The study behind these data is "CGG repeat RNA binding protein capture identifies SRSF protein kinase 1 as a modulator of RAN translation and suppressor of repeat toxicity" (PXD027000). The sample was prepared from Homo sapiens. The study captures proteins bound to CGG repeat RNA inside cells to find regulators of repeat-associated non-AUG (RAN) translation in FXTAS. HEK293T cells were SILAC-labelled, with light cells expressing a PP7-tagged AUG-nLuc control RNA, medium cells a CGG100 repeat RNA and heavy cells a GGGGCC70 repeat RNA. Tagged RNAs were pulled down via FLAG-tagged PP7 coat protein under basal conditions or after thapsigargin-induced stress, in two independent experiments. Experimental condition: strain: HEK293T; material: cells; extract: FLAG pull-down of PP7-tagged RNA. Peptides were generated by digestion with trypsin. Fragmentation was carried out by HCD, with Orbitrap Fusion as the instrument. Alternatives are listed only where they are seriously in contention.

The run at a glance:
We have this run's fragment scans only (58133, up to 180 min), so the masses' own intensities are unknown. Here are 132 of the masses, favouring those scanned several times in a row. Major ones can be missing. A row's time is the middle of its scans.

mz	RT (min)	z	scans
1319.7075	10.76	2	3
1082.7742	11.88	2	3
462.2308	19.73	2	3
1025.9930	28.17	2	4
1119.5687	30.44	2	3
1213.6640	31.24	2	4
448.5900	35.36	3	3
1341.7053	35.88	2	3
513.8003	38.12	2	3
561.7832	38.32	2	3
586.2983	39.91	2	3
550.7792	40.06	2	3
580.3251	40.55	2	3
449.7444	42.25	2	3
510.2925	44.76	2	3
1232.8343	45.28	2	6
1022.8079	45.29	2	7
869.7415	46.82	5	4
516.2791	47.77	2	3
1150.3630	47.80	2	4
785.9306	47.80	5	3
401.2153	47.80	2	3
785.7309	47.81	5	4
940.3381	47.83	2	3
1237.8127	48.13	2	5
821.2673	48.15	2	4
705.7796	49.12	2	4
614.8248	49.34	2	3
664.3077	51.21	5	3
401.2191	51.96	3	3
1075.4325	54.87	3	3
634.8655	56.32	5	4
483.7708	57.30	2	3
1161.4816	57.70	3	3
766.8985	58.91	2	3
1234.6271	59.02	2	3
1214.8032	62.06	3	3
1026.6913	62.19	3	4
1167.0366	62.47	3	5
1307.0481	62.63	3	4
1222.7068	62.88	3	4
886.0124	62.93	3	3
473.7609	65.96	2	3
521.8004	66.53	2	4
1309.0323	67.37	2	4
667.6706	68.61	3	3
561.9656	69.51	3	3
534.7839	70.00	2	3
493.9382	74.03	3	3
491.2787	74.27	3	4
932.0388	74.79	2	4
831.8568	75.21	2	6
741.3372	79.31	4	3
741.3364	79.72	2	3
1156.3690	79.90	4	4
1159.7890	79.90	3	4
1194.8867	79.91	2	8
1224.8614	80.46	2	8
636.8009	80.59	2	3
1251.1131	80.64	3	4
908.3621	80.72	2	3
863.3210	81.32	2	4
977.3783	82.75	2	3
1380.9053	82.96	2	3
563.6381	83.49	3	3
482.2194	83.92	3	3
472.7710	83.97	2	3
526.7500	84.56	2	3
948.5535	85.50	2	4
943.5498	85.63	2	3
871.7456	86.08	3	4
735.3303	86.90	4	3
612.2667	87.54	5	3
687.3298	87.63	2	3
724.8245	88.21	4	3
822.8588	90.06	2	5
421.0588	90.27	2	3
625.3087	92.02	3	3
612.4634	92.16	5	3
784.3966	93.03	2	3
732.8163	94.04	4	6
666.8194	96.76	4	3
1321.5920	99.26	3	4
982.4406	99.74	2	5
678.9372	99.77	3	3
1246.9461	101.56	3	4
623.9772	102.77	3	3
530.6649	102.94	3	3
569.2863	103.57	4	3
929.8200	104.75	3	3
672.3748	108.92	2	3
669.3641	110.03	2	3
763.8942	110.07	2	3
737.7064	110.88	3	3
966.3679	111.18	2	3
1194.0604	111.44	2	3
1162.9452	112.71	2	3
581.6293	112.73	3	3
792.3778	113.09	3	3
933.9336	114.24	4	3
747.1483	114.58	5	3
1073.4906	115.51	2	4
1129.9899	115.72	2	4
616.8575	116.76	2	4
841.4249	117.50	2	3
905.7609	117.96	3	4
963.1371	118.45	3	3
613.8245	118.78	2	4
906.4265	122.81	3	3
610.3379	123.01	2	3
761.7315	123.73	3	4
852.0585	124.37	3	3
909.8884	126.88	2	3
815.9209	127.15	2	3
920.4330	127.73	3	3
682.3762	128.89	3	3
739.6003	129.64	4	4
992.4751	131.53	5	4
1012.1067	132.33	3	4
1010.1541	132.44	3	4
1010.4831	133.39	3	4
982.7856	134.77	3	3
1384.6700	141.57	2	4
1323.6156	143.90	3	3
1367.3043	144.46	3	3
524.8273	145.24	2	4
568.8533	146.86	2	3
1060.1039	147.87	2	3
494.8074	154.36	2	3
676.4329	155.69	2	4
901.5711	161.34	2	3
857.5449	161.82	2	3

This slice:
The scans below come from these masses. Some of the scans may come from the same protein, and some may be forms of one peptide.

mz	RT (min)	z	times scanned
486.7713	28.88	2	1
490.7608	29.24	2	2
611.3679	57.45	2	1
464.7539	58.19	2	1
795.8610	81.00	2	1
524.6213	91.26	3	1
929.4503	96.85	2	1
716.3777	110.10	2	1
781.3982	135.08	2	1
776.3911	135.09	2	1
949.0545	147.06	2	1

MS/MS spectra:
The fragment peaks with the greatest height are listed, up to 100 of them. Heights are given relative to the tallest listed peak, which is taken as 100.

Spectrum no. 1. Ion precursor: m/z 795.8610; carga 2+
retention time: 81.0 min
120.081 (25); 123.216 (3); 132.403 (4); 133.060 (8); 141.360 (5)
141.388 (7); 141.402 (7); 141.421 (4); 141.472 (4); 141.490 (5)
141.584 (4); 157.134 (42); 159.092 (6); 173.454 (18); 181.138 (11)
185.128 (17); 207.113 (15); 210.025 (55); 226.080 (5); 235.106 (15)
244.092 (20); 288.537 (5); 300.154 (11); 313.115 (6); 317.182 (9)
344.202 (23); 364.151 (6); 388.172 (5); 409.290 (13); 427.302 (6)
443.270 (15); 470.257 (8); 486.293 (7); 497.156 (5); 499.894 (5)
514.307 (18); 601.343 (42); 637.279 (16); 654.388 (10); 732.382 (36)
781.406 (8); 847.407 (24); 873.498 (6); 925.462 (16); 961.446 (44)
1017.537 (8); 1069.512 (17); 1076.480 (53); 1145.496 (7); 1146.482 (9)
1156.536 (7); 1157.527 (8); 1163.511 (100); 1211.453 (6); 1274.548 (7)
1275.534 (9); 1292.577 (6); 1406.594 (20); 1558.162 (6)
Proposed peptide: ALDQSDNDMSAVYR(+6) [confident, 99%]
Explained peaks: a2 at 157.134, y1 at 181.138, b2 at 185.128, int. DQ at 244.092, b3 at 300.154, y2 at 344.202, y3 at 443.270, y4 at 514.307, y5 at 601.343, y11-H2O(2+) at 637.279, y6 at 732.382, y7 at 847.407, y8 at 961.446, y9 at 1076.480, y10-H2O at 1145.496, y10-NH3 at 1146.482, y10 at 1163.511, y11-NH3 at 1274.548, y12 at 1406.594

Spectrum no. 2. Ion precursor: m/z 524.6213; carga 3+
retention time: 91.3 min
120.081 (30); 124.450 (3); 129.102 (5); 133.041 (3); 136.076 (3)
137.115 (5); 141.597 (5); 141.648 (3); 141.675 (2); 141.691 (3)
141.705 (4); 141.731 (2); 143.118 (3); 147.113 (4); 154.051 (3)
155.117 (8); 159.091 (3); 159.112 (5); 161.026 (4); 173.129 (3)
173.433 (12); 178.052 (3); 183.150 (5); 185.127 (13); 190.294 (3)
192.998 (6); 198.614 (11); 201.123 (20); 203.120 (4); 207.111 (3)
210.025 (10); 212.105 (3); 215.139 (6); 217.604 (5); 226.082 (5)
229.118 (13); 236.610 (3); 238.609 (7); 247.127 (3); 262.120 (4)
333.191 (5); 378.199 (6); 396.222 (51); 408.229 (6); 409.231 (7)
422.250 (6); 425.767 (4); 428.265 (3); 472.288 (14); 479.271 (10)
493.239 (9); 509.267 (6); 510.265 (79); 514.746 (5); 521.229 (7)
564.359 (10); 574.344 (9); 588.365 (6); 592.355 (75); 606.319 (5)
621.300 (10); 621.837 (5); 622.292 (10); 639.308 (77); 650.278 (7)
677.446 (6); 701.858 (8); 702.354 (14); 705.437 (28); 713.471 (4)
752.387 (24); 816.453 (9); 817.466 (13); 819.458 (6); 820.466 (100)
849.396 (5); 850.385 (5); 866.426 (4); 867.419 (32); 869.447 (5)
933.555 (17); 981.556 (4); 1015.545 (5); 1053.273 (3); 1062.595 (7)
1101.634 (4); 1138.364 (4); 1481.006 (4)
Proposed peptide: K(+8)GVEGLIDIENPNR(+10) [confident, 99%]
Explained peaks: y1 at 185.127, y3(2+) at 198.614, int. VE-CO at 201.123, int. NP at 212.105, int. VE at 229.118, y3 at 396.222, b4 at 422.250, b5 at 479.271, y4-NH3 at 493.239, y4 at 510.265, a6 at 564.359, b6-H2O at 574.344, b6 at 592.355, y5-H2O at 621.300, y5 at 639.308, a7 at 677.446, b7 at 705.437, y6 at 752.387, b8 at 820.466, y7-NH3 at 850.385, y7 at 867.419, b9 at 933.555, b10 at 1062.595

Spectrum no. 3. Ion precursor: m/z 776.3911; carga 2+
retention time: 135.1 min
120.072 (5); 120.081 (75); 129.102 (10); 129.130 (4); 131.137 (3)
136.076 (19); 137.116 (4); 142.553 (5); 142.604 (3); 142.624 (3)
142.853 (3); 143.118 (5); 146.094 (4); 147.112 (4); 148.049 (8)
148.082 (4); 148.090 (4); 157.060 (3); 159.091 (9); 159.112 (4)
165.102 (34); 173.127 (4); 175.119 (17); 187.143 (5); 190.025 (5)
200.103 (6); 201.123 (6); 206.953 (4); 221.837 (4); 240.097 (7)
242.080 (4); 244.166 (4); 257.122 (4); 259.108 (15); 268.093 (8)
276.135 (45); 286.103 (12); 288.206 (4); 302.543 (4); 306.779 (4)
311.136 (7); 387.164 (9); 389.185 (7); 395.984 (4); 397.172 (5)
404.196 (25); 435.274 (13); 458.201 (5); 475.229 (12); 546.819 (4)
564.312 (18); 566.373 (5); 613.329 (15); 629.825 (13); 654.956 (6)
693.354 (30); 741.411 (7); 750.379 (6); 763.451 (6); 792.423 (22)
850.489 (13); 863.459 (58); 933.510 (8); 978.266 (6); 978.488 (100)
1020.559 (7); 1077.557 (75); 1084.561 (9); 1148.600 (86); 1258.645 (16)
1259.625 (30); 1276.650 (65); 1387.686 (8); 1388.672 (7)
Proposed peptide: FQQAVDAVEEFLR [confident, 99%]
Explained peaks: Imm-F at 120.081, y1 at 175.119, int. QA at 200.103, b2-NH3 at 259.108, b2 at 276.135, y2 at 288.206, b3-NH3 at 387.164, b3 at 404.196, y3 at 435.274, b4-NH3 at 458.201, b4 at 475.229, y4 at 564.312, y11-H2O(2+) at 629.825, y5 at 693.354, y6 at 792.423, y7 at 863.459, y8 at 978.488, y9 at 1077.557, y10 at 1148.600, y11-H2O at 1258.645, y11-NH3 at 1259.625, y11 at 1276.650, y12-NH3 at 1387.686

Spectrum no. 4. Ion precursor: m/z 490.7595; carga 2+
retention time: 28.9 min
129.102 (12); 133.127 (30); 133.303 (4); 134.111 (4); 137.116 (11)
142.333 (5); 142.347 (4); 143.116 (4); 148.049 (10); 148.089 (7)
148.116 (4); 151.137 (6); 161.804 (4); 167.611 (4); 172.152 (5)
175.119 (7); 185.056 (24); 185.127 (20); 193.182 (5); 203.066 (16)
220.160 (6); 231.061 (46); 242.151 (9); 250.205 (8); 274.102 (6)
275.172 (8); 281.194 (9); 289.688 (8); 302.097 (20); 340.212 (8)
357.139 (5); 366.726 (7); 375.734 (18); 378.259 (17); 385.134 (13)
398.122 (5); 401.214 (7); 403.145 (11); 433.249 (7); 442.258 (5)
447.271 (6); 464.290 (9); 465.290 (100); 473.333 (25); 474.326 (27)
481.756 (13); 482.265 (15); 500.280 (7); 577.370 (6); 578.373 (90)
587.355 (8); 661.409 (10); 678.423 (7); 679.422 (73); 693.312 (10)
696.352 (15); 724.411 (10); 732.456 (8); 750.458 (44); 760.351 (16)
Proposed peptide: DDATLSGK(+8)R(+10) [confident, 99%]
Explained peaks: y1 at 185.127, a2 at 203.066, b2 at 231.061, a3 at 274.102, y5(2+) at 289.688, b3 at 302.097, y6(2+) at 340.212, y7-H2O(2+) at 366.726, y7(2+) at 375.734, y3 at 378.259, b4-H2O at 385.134, b4 at 403.145, y8(2+) at 433.249, y4 at 465.290, precursor-H2O(2+) at 481.756, y5 at 578.373, y6-H2O at 661.409, y6 at 679.422, y7-H2O at 732.456, y7 at 750.458

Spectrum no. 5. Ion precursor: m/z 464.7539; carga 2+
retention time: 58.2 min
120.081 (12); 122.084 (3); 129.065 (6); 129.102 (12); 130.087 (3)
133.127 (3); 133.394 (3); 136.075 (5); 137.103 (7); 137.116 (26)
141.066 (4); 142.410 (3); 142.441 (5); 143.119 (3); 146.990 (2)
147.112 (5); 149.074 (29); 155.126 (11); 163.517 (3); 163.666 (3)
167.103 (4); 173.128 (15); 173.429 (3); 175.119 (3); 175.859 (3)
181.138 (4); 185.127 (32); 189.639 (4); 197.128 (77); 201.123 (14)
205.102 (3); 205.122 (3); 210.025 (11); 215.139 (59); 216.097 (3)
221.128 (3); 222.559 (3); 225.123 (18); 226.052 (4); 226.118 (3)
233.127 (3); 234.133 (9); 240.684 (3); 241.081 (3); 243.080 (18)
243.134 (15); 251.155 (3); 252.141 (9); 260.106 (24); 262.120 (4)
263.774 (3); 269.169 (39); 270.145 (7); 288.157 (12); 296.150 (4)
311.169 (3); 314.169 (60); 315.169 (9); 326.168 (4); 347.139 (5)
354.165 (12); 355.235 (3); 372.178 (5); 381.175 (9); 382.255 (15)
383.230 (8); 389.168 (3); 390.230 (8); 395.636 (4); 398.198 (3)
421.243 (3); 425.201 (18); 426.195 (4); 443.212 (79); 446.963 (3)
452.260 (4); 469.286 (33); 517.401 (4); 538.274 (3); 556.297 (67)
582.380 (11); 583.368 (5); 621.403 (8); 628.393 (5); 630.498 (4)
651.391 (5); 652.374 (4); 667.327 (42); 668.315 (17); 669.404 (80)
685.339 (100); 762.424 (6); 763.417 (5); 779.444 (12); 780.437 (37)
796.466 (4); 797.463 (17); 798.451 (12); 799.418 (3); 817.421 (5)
Proposed peptide: MQSLSLNK(+8) [confident, 99%]
Explained peaks: y1-H2O at 137.116, y1 at 155.126, b2-NH3 at 243.080, y2-NH3 at 252.141, b2 at 260.106, y2 at 269.169, int. SLS-H2O at 270.145, int. SLS at 288.157, int. SLN at 315.169, b3 at 347.139, y3 at 382.255, y7-H2O(2+) at 390.230, y4-NH3 at 452.260, y4 at 469.286, y6-H2O at 651.391, y6-NH3 at 652.374, y6 at 669.404, y7-H2O at 779.444, y7-NH3 at 780.437, y7 at 797.463

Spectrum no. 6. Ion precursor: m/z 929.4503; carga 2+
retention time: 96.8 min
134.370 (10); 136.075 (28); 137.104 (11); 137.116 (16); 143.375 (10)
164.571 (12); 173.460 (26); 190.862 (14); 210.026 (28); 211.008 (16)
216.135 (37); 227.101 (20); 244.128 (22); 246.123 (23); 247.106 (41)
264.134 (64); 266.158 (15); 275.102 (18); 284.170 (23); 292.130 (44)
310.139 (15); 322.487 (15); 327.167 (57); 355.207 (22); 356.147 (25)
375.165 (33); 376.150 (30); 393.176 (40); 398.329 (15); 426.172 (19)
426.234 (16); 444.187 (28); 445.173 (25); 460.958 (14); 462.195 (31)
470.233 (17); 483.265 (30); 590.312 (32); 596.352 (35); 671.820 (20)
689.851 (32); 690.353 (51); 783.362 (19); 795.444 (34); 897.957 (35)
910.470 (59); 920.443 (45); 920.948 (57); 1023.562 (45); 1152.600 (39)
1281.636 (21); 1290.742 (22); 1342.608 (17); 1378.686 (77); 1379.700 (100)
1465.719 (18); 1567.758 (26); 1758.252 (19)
Proposed peptide: QYTSPEEIDAQLQAEK(+8) [confident, 99%]
Explained peaks: Imm-Y at 136.075, y1-H2O at 137.116, int. PE at 227.101, a2 at 264.134, y2-H2O at 266.158, b2-NH3 at 275.102, y2 at 284.170, b2 at 292.130, y3 at 355.207, int. PEE at 356.147, b3-H2O at 375.165, b3-NH3 at 376.150, b3 at 393.176, b4-H2O at 462.195, y4 at 483.265, y5 at 596.352, y12(2+) at 689.851, y12(2+) 13C at 690.353, y7 at 795.444, y8 at 910.470, precursor-H2O(2+) at 920.443, precursor-NH3(2+) at 920.948, y9 at 1023.562, y10 at 1152.600, y11 at 1281.636, y12 at 1378.686, y12 13C at 1379.700, y13 at 1465.719

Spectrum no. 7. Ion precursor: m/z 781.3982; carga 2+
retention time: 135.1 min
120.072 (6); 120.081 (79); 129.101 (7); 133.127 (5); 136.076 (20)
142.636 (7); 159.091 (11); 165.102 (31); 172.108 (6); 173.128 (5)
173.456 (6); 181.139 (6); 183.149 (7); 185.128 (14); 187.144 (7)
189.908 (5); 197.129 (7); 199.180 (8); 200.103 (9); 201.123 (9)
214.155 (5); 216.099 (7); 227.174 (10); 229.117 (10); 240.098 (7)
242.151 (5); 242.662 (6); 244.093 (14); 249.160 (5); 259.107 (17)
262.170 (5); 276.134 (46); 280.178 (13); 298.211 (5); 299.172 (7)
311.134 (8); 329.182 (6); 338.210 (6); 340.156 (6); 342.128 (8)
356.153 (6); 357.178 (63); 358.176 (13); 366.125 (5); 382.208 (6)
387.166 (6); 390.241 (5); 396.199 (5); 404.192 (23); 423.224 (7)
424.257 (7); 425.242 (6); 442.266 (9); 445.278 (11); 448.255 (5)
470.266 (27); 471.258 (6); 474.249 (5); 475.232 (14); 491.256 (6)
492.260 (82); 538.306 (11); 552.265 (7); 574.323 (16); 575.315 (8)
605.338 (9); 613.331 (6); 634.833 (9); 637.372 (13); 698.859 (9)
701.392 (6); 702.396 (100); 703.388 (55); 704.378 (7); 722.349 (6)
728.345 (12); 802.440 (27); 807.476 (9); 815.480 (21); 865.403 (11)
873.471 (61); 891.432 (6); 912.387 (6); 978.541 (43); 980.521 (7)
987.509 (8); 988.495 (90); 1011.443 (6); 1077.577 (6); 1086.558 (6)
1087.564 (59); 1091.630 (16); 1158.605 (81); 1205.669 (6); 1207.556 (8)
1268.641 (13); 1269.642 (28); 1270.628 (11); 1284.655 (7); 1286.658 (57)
Relative to scan 3, the neutral mass is about 10.01 Da heavier. Shared peaks include scan 3's b2, b3 and b4. Shifted by that mass: scan 3's y1 to 185.128, y3 to 445.278, y4 to 574.323, y6 to 802.440, y7 to 873.471.
Proposed peptide: FQQAVDAVEEFLR(+10) [confident, 99%]
Explained peaks: Imm-F at 120.081, int. QA-CO at 172.108, y1 at 185.128, int. QA at 200.103, int. VE-CO at 201.123, int. VE at 229.117, b2-NH3 at 259.107, b2 at 276.134, y2 at 298.211, int. QAV at 299.172, int. AVDA at 357.178, b3-NH3 at 387.166, b3 at 404.192, y3 at 445.278, b4 at 475.232, y4 at 574.323, y11-H2O(2+) at 634.833, y12-H2O(2+) at 698.859, y6 at 802.440, y7 at 873.471, y8 at 988.495, y9 at 1087.564, y10 at 1158.605, y11-H2O at 1268.641, y11-NH3 at 1269.642, y11 at 1286.658

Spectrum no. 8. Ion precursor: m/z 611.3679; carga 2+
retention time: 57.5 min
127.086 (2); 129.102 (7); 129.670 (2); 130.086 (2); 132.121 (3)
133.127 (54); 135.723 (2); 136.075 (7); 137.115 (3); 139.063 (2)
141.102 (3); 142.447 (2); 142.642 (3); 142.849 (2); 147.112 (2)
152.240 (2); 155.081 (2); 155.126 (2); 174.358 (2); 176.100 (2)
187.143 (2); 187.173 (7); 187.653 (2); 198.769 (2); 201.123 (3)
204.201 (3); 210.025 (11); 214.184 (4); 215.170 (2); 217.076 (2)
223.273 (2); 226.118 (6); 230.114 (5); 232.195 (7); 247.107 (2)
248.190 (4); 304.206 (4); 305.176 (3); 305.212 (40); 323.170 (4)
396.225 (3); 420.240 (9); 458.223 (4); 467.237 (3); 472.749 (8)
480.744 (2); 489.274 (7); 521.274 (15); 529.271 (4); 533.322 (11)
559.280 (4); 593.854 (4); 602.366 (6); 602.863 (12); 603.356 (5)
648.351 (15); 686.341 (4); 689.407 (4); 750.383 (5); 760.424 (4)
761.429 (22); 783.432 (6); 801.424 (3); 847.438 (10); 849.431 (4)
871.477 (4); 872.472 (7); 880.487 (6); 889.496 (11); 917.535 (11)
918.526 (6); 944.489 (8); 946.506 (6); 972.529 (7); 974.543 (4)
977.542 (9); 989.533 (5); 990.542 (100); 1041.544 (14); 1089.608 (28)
Proposed peptide: K(+4)VTQLDLDGPK(+4) [confident, 99%]
Explained peaks: int. GP-CO at 127.086, y1-H2O at 133.127, int. GP at 155.081, int. VT at 201.123, a2 at 204.201, b2-H2O at 214.184, b2-NH3 at 215.170, int. TQ at 230.114, b2 at 232.195, y2 at 248.190, y3 at 305.212, y4 at 420.240, int. TQLD at 458.223, y5 at 533.322, precursor-H2O(2+) at 602.366, precursor-NH3(2+) at 602.863, y6 at 648.351, b6 at 689.407, y7 at 761.429, y8-H2O at 871.477, y8-NH3 at 872.472, y8 at 889.496, b8 at 917.535, y9-H2O at 972.529, b9 at 974.543, y9 at 990.542, y10 at 1089.608

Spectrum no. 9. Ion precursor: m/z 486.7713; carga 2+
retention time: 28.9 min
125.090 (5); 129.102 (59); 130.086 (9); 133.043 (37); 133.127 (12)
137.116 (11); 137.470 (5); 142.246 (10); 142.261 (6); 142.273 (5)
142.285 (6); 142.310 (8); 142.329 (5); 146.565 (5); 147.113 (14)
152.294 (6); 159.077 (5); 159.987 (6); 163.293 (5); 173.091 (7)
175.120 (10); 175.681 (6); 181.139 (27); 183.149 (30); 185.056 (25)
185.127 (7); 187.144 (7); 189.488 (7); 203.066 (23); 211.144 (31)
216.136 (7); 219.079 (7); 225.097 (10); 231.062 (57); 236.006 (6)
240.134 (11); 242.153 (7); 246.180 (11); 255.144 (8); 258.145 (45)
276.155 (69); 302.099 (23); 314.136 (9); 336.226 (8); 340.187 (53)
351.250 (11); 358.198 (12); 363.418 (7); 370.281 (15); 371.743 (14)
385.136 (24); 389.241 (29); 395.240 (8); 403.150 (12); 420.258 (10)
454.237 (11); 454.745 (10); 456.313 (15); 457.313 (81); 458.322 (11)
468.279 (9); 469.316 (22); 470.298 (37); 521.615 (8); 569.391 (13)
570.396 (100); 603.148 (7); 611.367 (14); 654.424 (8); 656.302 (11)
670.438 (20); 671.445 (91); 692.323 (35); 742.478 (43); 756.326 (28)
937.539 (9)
Compared with scan 4, the neutral mass is about 7.98 Da lighter. Shared peaks include that scan's b2, b3 and b4. Moved by the same mass, divided by the ion's charge: that scan's y3 to 370.281, y4 to 457.313, y5 to 570.396, y6 to 671.445, y6(2+) to 336.226.
Proposed peptide: DDATLSGK(+4)R(+6) [confident, 99%]
Explained peaks: y1 at 181.139, a2 at 203.066, b2 at 231.062, int. LSG-H2O at 240.134, int. LSG at 258.145, b3 at 302.099, y6(2+) at 336.226, y3 at 370.281, y7(2+) at 371.743, b4-H2O at 385.136, b4 at 403.150, y8-H2O(2+) at 420.258, y4 at 457.313, y5 at 570.396, y6-NH3 at 654.424, y6 at 671.445, y7 at 742.478

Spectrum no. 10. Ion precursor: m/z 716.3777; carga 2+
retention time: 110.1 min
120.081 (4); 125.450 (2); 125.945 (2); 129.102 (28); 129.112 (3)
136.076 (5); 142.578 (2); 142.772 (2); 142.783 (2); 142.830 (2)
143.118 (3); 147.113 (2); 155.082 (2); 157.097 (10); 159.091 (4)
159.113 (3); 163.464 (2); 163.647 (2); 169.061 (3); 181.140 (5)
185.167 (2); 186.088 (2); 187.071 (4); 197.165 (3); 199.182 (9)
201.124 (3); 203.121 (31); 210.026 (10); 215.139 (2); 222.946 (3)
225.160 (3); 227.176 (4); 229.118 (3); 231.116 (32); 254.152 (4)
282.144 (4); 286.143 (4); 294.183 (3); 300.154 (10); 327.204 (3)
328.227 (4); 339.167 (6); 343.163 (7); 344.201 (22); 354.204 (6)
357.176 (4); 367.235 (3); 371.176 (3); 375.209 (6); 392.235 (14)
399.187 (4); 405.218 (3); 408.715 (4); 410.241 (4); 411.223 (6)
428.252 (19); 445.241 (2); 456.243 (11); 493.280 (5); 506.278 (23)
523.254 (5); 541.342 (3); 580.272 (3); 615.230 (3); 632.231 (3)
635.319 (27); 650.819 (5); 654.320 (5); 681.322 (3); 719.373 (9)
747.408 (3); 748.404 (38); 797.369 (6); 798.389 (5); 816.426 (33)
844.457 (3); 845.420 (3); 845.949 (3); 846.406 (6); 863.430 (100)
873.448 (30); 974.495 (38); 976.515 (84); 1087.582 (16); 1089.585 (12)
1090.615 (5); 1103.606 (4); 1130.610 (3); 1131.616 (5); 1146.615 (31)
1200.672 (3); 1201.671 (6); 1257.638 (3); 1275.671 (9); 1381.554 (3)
Proposed peptide: GVEGLIDIENPNR(+6) [confident, 99%]
Explained peaks: a2 at 129.102, b2 at 157.097, int. EG-H2O at 169.061, y1 at 181.140, int. EG at 187.071, int. LI-CO at 199.182, int. VE-CO at 201.124, int. LI at 227.176, int. VE at 229.118, int. EGL-H2O at 282.144, b3 at 286.143, int. EGL at 300.154, int. IEN-H2O at 339.167, b4 at 343.163, int. IEN at 357.176, y3-NH3 at 375.209, y3 at 392.235, a5 at 428.252, b5 at 456.243, y4 at 506.278, y5 at 635.319, y6 at 748.404, y7-H2O at 845.420, y7-NH3 at 846.406, y7 at 863.430, y8 at 976.515, y9 at 1089.585, y10 at 1146.615, y11-H2O at 1257.638, y11 at 1275.671

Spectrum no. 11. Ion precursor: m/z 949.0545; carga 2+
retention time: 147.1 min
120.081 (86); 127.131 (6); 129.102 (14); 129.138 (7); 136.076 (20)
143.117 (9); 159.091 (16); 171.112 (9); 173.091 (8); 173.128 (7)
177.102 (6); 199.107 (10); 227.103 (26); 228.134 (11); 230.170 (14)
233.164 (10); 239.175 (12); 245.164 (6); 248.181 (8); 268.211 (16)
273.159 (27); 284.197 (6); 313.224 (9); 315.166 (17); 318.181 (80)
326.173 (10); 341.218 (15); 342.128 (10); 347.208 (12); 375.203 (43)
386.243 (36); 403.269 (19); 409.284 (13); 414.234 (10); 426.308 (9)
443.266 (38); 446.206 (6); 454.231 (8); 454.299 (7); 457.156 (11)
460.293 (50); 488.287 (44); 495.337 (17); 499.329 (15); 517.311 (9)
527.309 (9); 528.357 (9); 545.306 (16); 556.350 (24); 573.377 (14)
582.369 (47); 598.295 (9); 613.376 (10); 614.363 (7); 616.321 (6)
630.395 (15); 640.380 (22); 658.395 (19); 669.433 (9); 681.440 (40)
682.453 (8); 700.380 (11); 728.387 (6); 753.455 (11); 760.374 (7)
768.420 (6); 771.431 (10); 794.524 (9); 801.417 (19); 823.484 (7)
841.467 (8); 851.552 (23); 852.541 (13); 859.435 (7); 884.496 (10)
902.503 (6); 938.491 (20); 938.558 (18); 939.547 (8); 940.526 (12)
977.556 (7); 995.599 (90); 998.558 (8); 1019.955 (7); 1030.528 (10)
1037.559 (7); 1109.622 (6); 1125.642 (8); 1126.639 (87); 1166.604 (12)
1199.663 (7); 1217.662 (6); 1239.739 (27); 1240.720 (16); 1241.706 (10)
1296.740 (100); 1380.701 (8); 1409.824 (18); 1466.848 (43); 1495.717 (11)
Proposed peptide: IGFLGLGLMGSGIVSNLLK(+8) [confident, 99%]
Explained peaks: Imm-F at 120.081, a2 at 143.117, b2 at 171.112, int. NL at 228.134, y2 at 268.211, int. LGL at 284.197, int. SNL at 315.166, b3 at 318.181, int. NLL at 341.218, int. GFLG at 375.203, int. IVSN at 414.234, a5 at 460.293, b5 at 488.287, y4 at 495.337, y5 at 582.369, a7 at 630.395, b7-H2O at 640.380, b7 at 658.395, y6 at 681.440, b8-H2O at 753.455, y7 at 794.524, y8 at 851.552, b9-H2O at 884.496, b9 at 902.503, y10 at 995.599, y11-NH3 at 1109.622, y11 at 1126.639, y13 at 1296.740, y14 at 1409.824, y15 at 1466.848

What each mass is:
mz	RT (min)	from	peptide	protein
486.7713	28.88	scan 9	DDATLSGK(+4)R(+6)	PDAP1
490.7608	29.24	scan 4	DDATLSGK(+8)R(+10)	PDAP1
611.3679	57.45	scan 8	K(+4)VTQLDLDGPK(+4)	PDAP1
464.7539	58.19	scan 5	MQSLSLNK(+8)	PDAP1
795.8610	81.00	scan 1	ALDQSDNDMSAVYR(+6)	GLYR1
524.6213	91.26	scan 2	K(+8)GVEGLIDIENPNR(+10)	PDAP1
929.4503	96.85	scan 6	QYTSPEEIDAQLQAEK(+8)	PDAP1
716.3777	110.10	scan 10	GVEGLIDIENPNR(+6)	PDAP1
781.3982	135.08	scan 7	FQQAVDAVEEFLR(+10)	GLYR1
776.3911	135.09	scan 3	FQQAVDAVEEFLR	GLYR1
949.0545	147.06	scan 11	IGFLGLGLMGSGIVSNLLK(+8)	GLYR1

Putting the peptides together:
- Scans 1, 3, 7 and 11: 3 peptides of Cytokine-like nuclear factor N-PAC (GLYR1, Q49A26). These scans cover residues 79-91, 270-288 and 536-549 of its 553 residues.
- Scans 2, 4, 5, 6, 8, 9 and 10: 6 peptides of 28 kDa heat- and acid-stable phosphoprotein (PDAP1, Q13442). These scans cover residues 16-31, 75-88, 95-105 and 165-181 of its 181 residues.